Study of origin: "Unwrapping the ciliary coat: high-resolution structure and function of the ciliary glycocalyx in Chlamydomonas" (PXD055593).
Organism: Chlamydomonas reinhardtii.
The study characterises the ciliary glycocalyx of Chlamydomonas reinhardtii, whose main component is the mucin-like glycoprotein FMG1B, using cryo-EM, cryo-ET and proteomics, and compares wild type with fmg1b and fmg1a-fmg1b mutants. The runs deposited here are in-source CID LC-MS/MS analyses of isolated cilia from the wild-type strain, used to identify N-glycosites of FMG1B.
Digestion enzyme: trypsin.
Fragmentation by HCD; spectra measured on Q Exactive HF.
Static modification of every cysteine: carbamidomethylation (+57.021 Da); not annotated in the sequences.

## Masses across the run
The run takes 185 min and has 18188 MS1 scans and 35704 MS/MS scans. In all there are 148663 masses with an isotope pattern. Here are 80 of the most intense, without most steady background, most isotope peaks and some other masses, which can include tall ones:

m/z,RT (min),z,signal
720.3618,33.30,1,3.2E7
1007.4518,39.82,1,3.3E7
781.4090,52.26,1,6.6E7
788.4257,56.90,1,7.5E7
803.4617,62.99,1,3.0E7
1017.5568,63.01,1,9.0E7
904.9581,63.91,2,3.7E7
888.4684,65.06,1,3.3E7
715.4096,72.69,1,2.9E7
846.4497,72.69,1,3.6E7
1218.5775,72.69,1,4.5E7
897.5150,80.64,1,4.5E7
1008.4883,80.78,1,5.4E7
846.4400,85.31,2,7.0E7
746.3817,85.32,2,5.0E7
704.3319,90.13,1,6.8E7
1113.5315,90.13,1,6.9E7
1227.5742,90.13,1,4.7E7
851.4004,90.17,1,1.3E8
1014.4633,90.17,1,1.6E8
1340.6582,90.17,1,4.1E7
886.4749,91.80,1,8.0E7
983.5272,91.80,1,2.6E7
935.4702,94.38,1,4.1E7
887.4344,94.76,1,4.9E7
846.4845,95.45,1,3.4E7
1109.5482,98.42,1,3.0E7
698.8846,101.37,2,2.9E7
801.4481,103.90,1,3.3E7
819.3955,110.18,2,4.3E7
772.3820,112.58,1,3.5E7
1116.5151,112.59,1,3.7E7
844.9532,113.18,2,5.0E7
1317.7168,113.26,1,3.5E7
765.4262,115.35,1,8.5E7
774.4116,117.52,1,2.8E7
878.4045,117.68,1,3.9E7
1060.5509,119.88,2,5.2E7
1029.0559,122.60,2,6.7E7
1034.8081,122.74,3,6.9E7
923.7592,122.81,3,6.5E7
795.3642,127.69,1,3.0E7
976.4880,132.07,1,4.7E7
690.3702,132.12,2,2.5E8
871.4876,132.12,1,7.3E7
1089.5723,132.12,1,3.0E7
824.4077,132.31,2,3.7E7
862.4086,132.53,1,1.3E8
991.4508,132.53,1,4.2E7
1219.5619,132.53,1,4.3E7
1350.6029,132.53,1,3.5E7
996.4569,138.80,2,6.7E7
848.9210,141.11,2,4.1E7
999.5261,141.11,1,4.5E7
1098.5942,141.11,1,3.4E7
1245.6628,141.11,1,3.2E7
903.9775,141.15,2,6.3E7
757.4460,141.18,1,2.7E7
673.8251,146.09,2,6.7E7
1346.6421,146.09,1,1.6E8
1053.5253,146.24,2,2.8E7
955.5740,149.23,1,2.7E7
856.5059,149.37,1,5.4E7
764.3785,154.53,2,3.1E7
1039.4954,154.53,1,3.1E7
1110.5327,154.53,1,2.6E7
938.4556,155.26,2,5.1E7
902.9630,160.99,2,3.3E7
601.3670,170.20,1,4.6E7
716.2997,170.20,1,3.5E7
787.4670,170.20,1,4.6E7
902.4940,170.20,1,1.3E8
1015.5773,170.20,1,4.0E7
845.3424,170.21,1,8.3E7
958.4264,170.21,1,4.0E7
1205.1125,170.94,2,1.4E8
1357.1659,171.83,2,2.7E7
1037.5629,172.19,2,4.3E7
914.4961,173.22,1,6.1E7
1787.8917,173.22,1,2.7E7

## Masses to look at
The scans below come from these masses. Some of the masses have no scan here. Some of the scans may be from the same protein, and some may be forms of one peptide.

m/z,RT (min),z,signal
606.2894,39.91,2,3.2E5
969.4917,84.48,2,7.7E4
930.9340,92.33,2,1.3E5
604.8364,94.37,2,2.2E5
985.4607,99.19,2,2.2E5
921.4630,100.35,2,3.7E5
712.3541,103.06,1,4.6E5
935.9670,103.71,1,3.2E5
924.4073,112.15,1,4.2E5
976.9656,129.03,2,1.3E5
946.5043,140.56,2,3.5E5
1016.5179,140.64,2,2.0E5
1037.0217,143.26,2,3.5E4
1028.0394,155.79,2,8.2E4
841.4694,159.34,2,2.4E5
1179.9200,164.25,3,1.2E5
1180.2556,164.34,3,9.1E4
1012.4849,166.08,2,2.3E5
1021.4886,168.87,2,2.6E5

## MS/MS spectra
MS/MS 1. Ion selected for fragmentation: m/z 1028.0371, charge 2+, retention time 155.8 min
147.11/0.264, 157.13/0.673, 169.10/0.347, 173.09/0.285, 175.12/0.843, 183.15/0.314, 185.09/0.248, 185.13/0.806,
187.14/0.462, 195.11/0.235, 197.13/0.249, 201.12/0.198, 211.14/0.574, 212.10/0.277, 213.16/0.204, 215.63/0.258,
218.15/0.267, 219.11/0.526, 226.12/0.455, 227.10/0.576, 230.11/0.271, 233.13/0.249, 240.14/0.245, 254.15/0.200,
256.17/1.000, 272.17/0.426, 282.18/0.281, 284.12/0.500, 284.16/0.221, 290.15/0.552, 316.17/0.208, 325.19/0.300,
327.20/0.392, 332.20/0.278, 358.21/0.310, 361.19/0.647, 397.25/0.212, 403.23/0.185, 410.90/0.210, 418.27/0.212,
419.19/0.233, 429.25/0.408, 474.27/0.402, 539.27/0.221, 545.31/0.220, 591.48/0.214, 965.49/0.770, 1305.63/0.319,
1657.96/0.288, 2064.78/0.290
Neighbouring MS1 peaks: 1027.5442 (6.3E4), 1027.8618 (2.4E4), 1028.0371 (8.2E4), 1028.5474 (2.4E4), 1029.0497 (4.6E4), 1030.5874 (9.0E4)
Fragment ions:
147.11: y1 +K
218.15: y2 +A
418.27: y4 +SI
965.49: y9
185.13: b2 +AL
256.17: b3 +A
403.23: b4 +F
474.27: b5 +A
201.12: y2-NH3
157.13: a2
284.12: internal-PEG
290.15: internal-AFA
327.20: internal-ALAA
332.20: internal-LAF
Potential peptides: {"ALAFALAACSLPEGYTSIAK via the M+1 peak": "90%"}

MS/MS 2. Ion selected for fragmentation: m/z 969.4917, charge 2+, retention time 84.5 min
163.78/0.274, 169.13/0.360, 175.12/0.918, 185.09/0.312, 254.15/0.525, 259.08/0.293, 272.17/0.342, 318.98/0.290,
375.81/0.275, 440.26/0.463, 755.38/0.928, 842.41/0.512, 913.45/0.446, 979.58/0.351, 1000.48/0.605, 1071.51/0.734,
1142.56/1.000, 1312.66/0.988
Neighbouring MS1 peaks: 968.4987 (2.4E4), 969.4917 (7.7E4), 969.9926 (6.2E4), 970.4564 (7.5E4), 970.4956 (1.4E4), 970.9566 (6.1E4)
Fragment ions:
175.12: y1 +R
272.17: y2 +P
755.38: y9
842.41: y10 +S
913.45: y11 +A
1000.48: y12 +S
1071.51: y13 +A
1142.56: y14 +A
1312.66: y16 +GL
185.09: internal-SP
254.15: internal-PVG
Potential peptides: {"ASSPSPVGLAASASPGGGSAGPR": "90%"}

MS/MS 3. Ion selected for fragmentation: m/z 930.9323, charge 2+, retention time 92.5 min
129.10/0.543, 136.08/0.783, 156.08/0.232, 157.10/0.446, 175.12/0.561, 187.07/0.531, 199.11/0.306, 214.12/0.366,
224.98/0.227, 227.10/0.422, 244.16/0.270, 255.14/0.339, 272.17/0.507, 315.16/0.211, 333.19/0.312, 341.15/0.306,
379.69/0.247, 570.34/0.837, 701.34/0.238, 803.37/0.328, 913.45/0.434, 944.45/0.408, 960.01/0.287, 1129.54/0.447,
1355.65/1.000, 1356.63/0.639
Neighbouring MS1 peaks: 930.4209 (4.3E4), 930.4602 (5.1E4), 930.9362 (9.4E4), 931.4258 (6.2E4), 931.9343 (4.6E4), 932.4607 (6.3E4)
Fragment ions:
175.12: y1 +R
272.17: y2 +P
570.34: y5 +LAN
944.45: y8 +CVD
1129.54: y10 +NA
1355.65: y12 +PE
157.10: b2 +GV
214.12: b3 +G
255.14: y2-NH3
129.10: a2
187.07: internal-GE
199.11: internal-PE-CO
227.10: internal-PE
341.15: internal-PEN
136.08: immonium Y
Potential peptides: {"GVGEYPENACVDLANPR": "99%"}

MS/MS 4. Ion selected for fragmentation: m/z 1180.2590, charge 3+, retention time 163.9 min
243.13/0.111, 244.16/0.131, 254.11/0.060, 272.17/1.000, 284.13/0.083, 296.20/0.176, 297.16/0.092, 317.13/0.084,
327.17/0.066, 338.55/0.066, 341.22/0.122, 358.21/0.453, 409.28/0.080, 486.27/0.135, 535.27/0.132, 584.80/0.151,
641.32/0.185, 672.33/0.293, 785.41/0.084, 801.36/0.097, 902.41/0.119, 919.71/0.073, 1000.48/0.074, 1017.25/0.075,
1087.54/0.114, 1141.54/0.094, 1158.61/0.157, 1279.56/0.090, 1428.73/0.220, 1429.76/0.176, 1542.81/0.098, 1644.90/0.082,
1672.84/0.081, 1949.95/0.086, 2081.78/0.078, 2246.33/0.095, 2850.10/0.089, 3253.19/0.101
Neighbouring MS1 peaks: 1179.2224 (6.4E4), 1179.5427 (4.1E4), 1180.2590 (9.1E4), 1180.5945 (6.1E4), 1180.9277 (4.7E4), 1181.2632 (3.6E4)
Fragment ions:
358.21: y3 +PNK
641.32: y6 +PAD
801.36: y7 +C
902.41: y8 +T
486.27: b4
672.33: b6 +AD
785.41: b7 +I
1087.54: b10 +QSS
1428.73: b13 +VLE
1672.84: b15 +IM
535.27: b10-H2O²⁺
584.80: b11-H2O²⁺
317.13: internal-MGQ
Potential peptides: {"RITDADIQSSVLEIMGQNVSTTYITCPADPNK via the M+1 peak": "80%", "RITDADIQSSVLEIMGQN(deam)VSTTYITCPADPNK": "5%"}

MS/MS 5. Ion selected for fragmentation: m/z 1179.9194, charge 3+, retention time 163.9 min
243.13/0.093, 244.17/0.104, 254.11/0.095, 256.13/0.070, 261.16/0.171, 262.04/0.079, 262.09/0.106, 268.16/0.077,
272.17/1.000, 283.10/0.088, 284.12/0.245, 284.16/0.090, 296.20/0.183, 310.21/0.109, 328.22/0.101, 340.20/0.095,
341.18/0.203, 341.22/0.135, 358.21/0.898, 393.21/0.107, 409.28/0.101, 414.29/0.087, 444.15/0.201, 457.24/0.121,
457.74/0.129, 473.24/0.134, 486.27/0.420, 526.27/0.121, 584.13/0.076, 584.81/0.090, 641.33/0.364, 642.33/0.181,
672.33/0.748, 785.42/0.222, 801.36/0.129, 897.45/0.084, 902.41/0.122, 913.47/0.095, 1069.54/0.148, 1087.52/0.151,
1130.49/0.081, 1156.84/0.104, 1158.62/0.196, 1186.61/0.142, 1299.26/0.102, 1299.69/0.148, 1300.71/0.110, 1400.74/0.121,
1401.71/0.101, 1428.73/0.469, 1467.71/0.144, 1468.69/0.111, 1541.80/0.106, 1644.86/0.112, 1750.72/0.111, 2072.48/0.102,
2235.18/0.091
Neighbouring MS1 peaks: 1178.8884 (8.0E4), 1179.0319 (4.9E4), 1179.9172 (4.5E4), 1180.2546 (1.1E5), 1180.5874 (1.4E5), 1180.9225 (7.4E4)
Fragment ions:
261.16: y2 +NK
358.21: y3 +P
473.24: y4 +D
641.33: y6 +PA
801.36: y7 +C
902.41: y8 +T
486.27: b4
672.33: b6 +AD
785.42: b7 +I
393.21: b7²⁺
913.47: b8 +Q
457.24: b8²⁺
1087.52: b10 +SS
1186.61: b11 +V
1299.69: b12 +L
1428.73: b13 +E
1541.80: b14 +I
340.20: y3-H2O
341.18: y3-NH3
526.27: y5-H2O
1069.54: b10-H2O
584.81: b11-H2O²⁺
1158.62: a11
1400.74: a13
243.13: internal-LE
262.09: internal-TC
284.12: internal-PAD
444.15: internal-CPAD
457.74: b8²⁺ 13C
Potential peptides: {"RITDADIQSSVLEIMGQNVSTTYITCPADPNK": "90%"}

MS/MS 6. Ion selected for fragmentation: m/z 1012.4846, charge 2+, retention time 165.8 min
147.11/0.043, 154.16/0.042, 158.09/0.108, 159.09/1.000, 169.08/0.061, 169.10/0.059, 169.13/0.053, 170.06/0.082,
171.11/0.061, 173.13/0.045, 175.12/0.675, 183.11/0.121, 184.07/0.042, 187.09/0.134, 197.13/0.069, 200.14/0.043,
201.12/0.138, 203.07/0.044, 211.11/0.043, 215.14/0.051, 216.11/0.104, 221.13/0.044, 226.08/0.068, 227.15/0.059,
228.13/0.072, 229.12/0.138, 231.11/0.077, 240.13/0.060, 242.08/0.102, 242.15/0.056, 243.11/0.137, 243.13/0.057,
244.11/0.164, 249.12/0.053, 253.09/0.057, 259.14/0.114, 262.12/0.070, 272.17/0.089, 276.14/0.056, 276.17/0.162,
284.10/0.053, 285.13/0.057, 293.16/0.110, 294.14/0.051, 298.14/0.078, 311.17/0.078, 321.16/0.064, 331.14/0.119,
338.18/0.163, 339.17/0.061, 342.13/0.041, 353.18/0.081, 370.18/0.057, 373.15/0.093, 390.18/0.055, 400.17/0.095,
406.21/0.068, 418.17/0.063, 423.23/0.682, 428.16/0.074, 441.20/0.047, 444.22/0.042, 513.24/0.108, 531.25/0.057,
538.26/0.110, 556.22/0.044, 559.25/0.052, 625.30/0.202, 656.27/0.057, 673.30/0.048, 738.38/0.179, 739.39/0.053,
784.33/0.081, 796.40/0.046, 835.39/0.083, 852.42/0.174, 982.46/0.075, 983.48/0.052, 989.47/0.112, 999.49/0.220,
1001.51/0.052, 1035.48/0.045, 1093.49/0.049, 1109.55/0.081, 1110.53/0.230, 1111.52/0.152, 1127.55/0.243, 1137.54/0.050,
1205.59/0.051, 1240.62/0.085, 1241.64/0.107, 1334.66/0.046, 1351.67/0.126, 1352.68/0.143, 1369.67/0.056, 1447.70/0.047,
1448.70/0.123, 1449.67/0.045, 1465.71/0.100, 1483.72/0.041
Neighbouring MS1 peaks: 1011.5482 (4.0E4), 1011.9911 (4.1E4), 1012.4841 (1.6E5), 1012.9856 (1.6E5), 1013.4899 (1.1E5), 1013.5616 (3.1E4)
Fragment ions:
175.12: y1 +R
276.17: y2 +T
423.23: y3 +F
538.26: y4 +D
625.30: y5 +S
738.38: y6 +L
852.42: y7 +N
999.49: y8 +F
1127.55: y9 +Q
1240.62: y10 +I
1351.67: y11 +Q(-nh3)
1465.71: y12 +N
229.12: b2 +LD
559.25: b5 +SGW
673.30: b6 +N
784.33: b7 +Q(-nh3)
158.09: y1-NH3
259.14: y2-NH3
406.21: y3-NH3
835.39: y7-NH3
982.46: y8-NH3
1109.55: y9-H2O
1110.53: y9-NH3
1334.66: y11-NH3
1447.70: y12-H2O
1448.70: y12-NH3
211.11: b2-H2O
298.14: b3-H2O
656.27: b6-NH3
201.12: a2
531.25: a5
200.14: internal-NL-CO
203.07: internal-DS
216.11: internal-GW-CO
221.13: internal-FT-CO
226.08: internal-NQ(-nh3)
228.13: internal-NL
231.11: internal-FT-H2O
242.15: internal-IQ
244.11: internal-GW
249.12: internal-FT
262.12: internal-FN
276.14: internal-QF
331.14: internal-SGW
339.17: internal-NQ(-nh3)I
353.18: internal-Q(-nh3)IQ
390.18: internal-QFN
159.09: immonium W
1241.64: y10 13C
1352.68: y11 13C
Potential peptides: {"LDSGWNQ(-nh3)IQFNLSDFTR": "85%"}

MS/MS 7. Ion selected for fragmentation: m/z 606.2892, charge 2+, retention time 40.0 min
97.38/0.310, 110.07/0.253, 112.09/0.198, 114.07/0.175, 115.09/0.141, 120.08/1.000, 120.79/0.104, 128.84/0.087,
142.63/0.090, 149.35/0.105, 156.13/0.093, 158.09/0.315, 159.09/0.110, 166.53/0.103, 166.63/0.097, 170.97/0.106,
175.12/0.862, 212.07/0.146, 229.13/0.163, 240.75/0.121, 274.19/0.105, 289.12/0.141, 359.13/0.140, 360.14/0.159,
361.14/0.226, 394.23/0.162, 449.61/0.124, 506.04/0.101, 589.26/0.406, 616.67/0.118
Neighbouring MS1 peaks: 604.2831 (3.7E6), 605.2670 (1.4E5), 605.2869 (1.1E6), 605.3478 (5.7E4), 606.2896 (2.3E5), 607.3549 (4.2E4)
Fragment ions: none made
Potential peptides: unassigned

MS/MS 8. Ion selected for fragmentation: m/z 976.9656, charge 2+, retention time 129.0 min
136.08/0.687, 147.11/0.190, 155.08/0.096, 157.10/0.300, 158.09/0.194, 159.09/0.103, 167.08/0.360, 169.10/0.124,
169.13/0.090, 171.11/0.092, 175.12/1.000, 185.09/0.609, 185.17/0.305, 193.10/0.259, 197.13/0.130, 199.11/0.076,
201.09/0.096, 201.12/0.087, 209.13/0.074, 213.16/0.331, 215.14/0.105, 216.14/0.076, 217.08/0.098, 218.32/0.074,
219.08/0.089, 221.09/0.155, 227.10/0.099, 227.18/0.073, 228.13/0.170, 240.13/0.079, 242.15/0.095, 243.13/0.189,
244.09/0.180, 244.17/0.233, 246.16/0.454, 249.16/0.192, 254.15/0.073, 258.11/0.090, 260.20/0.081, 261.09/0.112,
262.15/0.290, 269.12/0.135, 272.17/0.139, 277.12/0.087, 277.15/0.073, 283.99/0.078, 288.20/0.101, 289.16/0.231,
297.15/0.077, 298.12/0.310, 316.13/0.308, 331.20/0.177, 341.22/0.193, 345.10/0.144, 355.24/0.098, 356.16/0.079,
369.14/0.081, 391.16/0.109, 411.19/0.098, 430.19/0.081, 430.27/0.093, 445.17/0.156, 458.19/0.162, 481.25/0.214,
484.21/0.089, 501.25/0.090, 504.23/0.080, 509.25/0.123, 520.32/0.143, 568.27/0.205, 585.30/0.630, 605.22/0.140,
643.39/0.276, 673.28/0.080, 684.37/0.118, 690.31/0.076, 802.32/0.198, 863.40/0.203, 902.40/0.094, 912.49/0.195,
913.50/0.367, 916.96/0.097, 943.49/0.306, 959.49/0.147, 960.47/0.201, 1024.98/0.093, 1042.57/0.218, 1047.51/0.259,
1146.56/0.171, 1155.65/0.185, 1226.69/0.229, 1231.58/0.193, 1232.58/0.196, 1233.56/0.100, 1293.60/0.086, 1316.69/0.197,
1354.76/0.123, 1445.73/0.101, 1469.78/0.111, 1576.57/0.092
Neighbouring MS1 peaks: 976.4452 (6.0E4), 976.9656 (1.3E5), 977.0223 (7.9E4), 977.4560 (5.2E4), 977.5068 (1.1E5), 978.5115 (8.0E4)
Fragment ions:
175.12: y1 +R
262.15: y2 +S
585.30: y5 +PPE
684.37: y6 +V
960.47: y8 +FE
1047.51: y9 +S
1316.69: y12 +GLV
1445.73: y13 +E
221.09: b2 +GY
158.09: y1-NH3
568.27: y5-NH3
193.10: a2
258.11: internal-AEG
136.08: immonium Y
Potential peptides: {"GYTDAEGLVSFEVPPESR": "99%"}

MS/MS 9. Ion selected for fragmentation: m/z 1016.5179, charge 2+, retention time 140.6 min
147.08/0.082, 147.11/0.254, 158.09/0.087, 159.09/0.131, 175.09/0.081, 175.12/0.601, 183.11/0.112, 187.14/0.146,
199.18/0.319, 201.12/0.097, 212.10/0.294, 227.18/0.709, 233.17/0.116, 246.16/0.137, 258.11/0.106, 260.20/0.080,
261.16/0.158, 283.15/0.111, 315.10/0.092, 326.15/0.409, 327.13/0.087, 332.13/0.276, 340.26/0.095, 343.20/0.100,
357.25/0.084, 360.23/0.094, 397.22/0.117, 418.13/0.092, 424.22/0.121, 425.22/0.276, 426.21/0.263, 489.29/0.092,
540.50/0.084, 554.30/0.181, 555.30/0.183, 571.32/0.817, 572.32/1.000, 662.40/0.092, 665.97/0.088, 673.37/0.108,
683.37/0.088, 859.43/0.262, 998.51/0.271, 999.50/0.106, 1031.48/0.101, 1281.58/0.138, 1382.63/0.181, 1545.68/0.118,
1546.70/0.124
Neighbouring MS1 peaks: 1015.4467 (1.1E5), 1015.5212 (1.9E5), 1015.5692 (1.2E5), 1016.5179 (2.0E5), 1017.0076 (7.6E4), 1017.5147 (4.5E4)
Fragment ions:
175.12: y1 +R
673.37: y6
859.43: y8 +GE
1031.48: y10 +GD
1281.58: y12 +YS
1382.63: y13 +T
1545.68: y14 +Y
227.18: b2 +LL
340.26: b3 +I
158.09: y1-NH3
199.18: a2
258.11: internal-GEA
424.22: internal-IFY
1546.70: y14 13C
Potential peptides: {"LLIFYTYSGDGEAAEINR": "90%"}

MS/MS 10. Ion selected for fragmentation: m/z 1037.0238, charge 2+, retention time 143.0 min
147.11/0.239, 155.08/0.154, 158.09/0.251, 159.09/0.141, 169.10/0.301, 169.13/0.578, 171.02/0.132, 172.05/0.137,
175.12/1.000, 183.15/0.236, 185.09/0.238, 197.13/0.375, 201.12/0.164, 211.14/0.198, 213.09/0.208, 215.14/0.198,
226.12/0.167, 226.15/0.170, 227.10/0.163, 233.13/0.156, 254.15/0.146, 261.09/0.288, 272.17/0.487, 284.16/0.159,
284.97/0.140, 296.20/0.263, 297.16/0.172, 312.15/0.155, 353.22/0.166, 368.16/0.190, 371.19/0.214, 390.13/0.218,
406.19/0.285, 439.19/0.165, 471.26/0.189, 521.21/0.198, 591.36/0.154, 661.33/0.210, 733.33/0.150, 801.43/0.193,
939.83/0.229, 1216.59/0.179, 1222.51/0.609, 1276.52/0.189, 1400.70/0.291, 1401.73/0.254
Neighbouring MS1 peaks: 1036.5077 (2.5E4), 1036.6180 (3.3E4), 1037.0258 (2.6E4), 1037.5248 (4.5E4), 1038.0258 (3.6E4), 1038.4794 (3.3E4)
Fragment ions:
175.12: y1 +R
801.43: y7
1216.59: y12
1400.70: y14 +AL
261.09: b2 +ME
390.13: b3 +E
158.09: y1-NH3
371.19: internal-LAEG
Potential peptides: {"MEELAVALAEGSAGLEAQQR": "40%"}

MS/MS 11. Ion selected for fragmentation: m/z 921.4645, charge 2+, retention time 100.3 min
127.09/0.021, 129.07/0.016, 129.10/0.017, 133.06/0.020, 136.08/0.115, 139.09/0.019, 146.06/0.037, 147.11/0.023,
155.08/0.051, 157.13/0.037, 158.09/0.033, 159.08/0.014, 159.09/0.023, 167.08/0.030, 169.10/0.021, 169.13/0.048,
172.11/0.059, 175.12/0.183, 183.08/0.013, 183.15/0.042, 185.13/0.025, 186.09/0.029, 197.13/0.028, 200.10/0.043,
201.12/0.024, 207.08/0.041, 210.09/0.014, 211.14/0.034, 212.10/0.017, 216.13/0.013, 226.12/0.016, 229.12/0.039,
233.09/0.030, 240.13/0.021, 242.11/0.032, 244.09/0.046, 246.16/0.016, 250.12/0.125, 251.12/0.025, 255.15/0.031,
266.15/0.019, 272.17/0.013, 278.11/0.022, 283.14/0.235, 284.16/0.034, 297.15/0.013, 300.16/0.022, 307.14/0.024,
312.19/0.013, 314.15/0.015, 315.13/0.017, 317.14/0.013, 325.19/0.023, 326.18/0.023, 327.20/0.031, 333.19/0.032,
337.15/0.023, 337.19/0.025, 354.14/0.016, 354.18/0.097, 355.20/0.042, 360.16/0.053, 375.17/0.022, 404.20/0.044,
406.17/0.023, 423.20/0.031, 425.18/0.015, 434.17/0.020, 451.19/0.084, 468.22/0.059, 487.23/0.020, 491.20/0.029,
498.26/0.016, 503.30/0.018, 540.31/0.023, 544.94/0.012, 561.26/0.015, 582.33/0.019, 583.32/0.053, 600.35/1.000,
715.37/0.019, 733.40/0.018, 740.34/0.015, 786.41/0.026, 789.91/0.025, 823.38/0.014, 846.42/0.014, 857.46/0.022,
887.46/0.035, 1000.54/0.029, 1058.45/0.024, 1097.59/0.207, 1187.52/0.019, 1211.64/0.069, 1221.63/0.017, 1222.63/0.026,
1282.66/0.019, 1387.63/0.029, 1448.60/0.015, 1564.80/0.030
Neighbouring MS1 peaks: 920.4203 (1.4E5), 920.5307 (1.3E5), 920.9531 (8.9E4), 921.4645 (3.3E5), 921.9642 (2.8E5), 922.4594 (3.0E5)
Fragment ions:
175.12: y1 +R
246.16: y2 +A
503.30: y5 +GSL
600.35: y6 +P
715.37: y7 +D
786.41: y8 +A
887.46: y9 +T
1000.54: y10 +L
1097.59: y11 +P
1211.64: y12 +N
1282.66: y13 +A
1564.80: y16 +PGQ
278.11: b2 +NY
375.17: b3 +P
158.09: y1-NH3
582.33: y6-H2O
583.32: y6-NH3
250.12: a2
127.09: internal-PG-CO
155.08: internal-PG
157.13: internal-LA-CO
172.11: internal-QA-CO
183.15: internal-PL-CO
185.13: internal-LA
186.09: internal-GQ
200.10: internal-QA
201.12: internal-SL
211.14: internal-PL
212.10: internal-NP
242.11: internal-PGS
283.14: internal-PGQ
312.19: internal-PLT
314.15: internal-QAN
325.19: internal-NPL
354.18: internal-PGQA
355.20: internal-PGSL
468.22: internal-PGQAN
498.26: internal-PLTAD
136.08: immonium Y
Potential peptides: {"NYPGQANPLTADPGSLAR": "99%"}

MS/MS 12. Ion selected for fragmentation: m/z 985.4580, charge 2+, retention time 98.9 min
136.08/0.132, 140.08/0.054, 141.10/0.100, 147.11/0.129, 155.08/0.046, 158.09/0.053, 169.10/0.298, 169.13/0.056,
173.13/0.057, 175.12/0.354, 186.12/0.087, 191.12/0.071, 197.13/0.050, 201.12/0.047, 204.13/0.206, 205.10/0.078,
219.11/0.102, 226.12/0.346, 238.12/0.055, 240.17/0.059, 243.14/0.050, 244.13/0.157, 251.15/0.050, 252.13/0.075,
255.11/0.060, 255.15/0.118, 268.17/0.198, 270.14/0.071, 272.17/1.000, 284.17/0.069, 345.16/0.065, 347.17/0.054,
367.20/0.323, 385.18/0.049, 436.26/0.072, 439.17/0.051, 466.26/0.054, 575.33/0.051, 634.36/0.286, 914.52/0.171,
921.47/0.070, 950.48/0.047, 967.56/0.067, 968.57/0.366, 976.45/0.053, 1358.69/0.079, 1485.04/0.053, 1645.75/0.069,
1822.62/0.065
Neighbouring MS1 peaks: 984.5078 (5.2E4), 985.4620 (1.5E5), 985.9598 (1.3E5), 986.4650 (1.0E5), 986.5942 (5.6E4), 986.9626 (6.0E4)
Fragment ions:
147.11: y1 +K
204.13: y2 +G
367.20: y3 +Y
466.26: y4 +V
634.36: y6 +PA
950.48: y10
244.13: b3 +GSV
186.12: y2-H2O
226.12: b3-H2O
976.45: precursor-H2O²⁺
268.17: internal-PAV
347.17: internal-AFGA
136.08: immonium Y
Potential peptides: {"GSVAFGAGGGDGSGAGMPAVYGK": "90%"}

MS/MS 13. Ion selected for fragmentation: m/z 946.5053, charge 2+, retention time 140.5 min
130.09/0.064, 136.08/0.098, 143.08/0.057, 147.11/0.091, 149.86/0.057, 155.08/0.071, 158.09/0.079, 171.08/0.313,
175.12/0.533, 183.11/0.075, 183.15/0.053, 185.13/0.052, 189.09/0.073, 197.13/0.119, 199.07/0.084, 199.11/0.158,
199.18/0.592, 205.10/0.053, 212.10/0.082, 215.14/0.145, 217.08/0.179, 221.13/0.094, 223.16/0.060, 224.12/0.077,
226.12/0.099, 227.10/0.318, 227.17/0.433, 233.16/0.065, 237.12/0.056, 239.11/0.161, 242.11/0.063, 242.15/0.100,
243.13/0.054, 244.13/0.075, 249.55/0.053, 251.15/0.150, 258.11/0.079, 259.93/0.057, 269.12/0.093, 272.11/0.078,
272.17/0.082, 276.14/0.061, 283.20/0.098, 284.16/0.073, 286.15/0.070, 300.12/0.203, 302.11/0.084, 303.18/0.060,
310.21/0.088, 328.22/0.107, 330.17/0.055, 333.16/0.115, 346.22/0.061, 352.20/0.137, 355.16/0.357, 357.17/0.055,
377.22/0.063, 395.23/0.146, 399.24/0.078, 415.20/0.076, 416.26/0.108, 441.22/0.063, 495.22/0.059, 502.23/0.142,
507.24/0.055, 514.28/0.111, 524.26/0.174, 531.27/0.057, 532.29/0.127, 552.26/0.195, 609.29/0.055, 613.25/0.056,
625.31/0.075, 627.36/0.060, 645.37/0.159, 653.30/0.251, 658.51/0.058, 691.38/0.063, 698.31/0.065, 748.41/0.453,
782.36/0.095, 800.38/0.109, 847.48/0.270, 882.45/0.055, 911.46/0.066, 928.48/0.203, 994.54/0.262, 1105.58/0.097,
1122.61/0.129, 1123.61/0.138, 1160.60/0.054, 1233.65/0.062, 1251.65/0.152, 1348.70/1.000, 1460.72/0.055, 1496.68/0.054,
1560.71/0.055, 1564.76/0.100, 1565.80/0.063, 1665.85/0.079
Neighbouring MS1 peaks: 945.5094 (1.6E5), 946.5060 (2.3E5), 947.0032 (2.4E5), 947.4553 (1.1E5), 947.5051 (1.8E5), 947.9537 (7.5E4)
Fragment ions:
175.12: y1 +R
303.18: y2 +Q
416.26: y3 +L
691.38: y5 +FQ
748.41: y6 +G
847.48: y7 +V
994.54: y8 +F
1122.61: y9 +Q
1251.65: y10 +E
1564.76: y13 +SEP
1665.85: y14 +T
227.17: b2 +LL
328.22: b3 +T
1348.70: b12
158.09: y1-NH3
286.15: y2-NH3
399.24: y3-NH3
1105.58: y9-NH3
1233.65: y10-H2O
1460.72: y12-NH3
310.21: b3-H2O
199.18: a2
333.16: internal-GFQ
355.16: internal-PEQ
502.23: internal-PEQF
1123.61: y9 13C
Potential peptides: {"LLTSEPEQFVGFQLQR": "99%"}

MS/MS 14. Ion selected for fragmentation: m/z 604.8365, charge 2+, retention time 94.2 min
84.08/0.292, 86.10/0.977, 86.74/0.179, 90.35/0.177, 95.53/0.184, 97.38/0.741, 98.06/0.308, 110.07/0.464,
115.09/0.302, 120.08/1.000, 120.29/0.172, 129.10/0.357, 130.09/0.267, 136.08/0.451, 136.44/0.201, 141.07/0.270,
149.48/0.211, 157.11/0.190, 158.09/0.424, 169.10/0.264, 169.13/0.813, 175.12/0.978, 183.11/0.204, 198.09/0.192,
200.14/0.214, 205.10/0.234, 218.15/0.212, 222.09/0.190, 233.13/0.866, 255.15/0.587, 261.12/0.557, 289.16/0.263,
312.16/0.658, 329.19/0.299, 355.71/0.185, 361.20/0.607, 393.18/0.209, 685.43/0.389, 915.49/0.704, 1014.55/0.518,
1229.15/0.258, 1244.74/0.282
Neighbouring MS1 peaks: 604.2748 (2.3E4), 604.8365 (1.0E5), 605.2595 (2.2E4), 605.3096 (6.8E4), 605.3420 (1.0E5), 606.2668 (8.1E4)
Fragment ions:
175.12: y1 +R
289.16: y2 +N
685.43: y6
915.49: y8 +DD
1014.55: y9 +V
157.11: y1-H2O
158.09: y1-NH3
86.10: immonium L/I
Potential peptides: {"PPVDDAVLINR": "99%"}

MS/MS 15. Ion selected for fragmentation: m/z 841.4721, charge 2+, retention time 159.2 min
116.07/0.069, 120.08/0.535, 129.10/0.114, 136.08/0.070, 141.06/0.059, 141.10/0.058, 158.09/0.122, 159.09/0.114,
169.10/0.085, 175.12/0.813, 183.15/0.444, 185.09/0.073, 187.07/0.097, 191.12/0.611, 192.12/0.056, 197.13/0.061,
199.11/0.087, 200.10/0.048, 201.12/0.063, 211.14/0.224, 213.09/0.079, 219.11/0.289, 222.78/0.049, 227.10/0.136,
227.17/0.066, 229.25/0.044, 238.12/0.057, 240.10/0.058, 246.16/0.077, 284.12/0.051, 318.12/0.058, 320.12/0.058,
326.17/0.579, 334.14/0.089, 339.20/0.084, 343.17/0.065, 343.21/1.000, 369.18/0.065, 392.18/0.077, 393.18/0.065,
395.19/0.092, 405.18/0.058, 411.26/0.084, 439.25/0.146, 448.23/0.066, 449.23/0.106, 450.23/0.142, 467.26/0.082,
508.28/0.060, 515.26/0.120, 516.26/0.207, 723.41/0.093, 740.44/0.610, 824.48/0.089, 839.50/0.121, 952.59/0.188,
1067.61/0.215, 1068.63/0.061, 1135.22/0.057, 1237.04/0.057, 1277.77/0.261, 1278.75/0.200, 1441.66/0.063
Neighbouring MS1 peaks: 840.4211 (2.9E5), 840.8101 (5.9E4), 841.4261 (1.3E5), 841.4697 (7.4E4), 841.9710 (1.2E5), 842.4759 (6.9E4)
Fragment ions:
175.12: y1 +R
740.44: y6
839.50: y7 +V
952.59: y8 +L
1067.61: y9 +D
1277.77: y11 +PI
219.11: b2 +AF
405.18: b4 +AD
158.09: y1-NH3
723.41: y6-NH3
191.12: a2
284.12: internal-ADP
326.17: internal-DPI
334.14: internal-FAD
339.20: internal-PLQ
439.25: internal-PIDL
467.26: internal-PLQQ
120.08: immonium F
192.12: a2 13C
Potential peptides: {"AFADPIDLVPLQQVR": "99%"}

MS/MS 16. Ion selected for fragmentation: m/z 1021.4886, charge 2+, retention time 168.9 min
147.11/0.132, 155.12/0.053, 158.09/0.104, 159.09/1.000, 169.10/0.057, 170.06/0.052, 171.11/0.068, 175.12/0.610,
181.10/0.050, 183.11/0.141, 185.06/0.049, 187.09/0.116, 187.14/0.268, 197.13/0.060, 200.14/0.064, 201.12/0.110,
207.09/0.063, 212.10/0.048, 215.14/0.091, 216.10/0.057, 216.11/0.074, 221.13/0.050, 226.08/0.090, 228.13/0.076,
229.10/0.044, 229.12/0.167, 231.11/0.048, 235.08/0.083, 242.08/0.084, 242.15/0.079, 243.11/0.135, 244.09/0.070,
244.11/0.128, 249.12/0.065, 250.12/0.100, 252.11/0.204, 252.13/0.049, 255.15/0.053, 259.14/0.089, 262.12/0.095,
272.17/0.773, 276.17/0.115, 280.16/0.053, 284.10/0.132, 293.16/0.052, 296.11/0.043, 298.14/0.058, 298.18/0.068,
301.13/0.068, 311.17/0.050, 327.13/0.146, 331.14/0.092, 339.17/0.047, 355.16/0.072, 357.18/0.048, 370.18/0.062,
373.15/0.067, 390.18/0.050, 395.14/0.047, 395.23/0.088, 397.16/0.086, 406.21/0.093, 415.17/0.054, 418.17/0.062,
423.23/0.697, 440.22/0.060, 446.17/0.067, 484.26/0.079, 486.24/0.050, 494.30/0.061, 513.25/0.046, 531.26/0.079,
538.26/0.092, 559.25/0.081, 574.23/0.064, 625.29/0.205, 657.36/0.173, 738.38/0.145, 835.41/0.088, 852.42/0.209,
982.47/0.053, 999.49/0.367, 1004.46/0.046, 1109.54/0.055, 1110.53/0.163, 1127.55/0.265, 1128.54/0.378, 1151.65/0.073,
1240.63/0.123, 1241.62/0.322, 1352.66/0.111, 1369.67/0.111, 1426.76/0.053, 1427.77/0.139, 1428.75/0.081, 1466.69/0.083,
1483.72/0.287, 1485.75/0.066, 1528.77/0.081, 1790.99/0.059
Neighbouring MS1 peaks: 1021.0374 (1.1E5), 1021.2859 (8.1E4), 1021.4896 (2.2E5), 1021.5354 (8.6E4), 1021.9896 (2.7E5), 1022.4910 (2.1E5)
Compared with scan 6, the neutral mass is about 18.01 Da heavier. Recurring here: scan 6's y3, y4, y5, y6, y7, y8, y9 and y10. Shifted by that mass: scan 6's y11 to 1369.67, y12 to 1483.72.
Fragment ions:
175.12: y1 +R
276.17: y2 +T
423.23: y3 +F
538.26: y4 +D
625.29: y5 +S
738.38: y6 +L
852.42: y7 +N
999.49: y8 +F
1127.55: y9 +Q
1240.63: y10 +I
1369.67: y11 +Q(deam)
1483.72: y12 +N
835.41: y13²⁺ +W
229.12: b2 +LD
559.25: b5 +SGW
158.09: y1-NH3
259.14: y2-NH3
406.21: y3-NH3
982.47: y8-NH3
1109.54: y9-H2O
1110.53: y9-NH3
1352.66: y11-NH3
1466.69: y12-NH3
298.14: b3-H2O
355.16: b4-H2O
201.12: a2
531.26: a5
200.14: internal-NL-CO
216.11: internal-GW-CO
221.13: internal-FT-CO
228.13: internal-NL
231.11: internal-FT-H2O
242.15: internal-IQ
244.11: internal-GW
249.12: internal-FT
262.12: internal-FN
301.13: internal-WN
331.14: internal-SGW
357.18: internal-NQ(deam)I
390.18: internal-QFN
446.17: internal-DSGW
159.09: immonium W
Potential peptides: {"LDSGWNQ(deam)IQFNLSDFTR": "80%", "LDSGWNQIQ(deam)FNLSDFTR": "10%", "LDSGWN(deam)QIQFNLSDFTR": "5%"}

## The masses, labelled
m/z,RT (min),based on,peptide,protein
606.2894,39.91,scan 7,unlabelled,-
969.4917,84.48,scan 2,ASSPSPVGLAASASPGGGSAGPR,Uncharacterized protein (A0A2K3DV21)
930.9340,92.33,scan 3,GVGEYPENACVDLANPR,Guanylate cyclase domain-containing protein (A0A2K3CYA8)
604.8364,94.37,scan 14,PPVDDAVLINR,Guanylate cyclase domain-containing protein (A0A2K3CYA8)
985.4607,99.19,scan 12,GSVAFGAGGGDGSGAGMPAVYGK,EF-hand domain-containing protein (A0A2K3CSY2)
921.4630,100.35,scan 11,NYPGQANPLTADPGSLAR,EF-hand domain-containing protein (A0A2K3CSY2)
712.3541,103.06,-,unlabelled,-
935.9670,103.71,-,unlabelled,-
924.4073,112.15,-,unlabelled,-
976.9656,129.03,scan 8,GYTDAEGLVSFEVPPESR,EF-hand domain-containing protein (A0A2K3CSY2)
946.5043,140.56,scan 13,LLTSEPEQFVGFQLQR,EF-hand domain-containing protein (A0A2K3CSY2)
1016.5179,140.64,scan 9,LLIFYTYSGDGEAAEINR,EF-hand domain-containing protein (A0A2K3CSY2)
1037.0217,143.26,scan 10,MEELAVALAEGSAGLEAQQR (only a guess),"Uncharacterized protein (A0A2K3DV21), if the peptide is right"
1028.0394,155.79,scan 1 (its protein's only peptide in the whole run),ALAFALAACSLPEGYTSIAK via the M+1 peak,Uncharacterized protein (A0A2K3E5Z8) (rests on one peptide)
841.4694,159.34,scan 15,AFADPIDLVPLQQVR,EF-hand domain-containing protein (A0A2K3CSY2)
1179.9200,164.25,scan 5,RITDADIQSSVLEIMGQNVSTTYITCPADPNK,CFAP20
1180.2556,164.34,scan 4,RITDADIQSSVLEIMGQNVSTTYITCPADPNK via the M+1 peak (uncertain),CFAP20
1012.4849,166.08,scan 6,LDSGWNQ(-nh3)IQFNLSDFTR,CFAP20
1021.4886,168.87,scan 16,LDSGWNQ(deam)IQFNLSDFTR (site uncertain),CFAP20

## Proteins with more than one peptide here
- Scans 3 and 14: 2 peptides of Guanylate cyclase domain-containing protein (CHLRE_14g624450v5, A0A2K3CYA8). These scans cover residues 227-243 and 562-572 of its 2458 residues.
- Scans 4, 5, 6 and 16: 2 peptides of Cilia- and flagella-associated protein 20 (CFAP20, A8IU92). These scans cover residues 36-67 and 125-141 of its 190 residues.
- Scans 8, 9, 11, 12, 13 and 15: 6 peptides of EF-hand domain-containing protein (CHLRE_16g652400v5, A0A2K3CSY2). These scans cover residues 556-573, 875-892, 913-928, 2356-2370, 2402-2419 and 2757-2779 of its 2863 residues.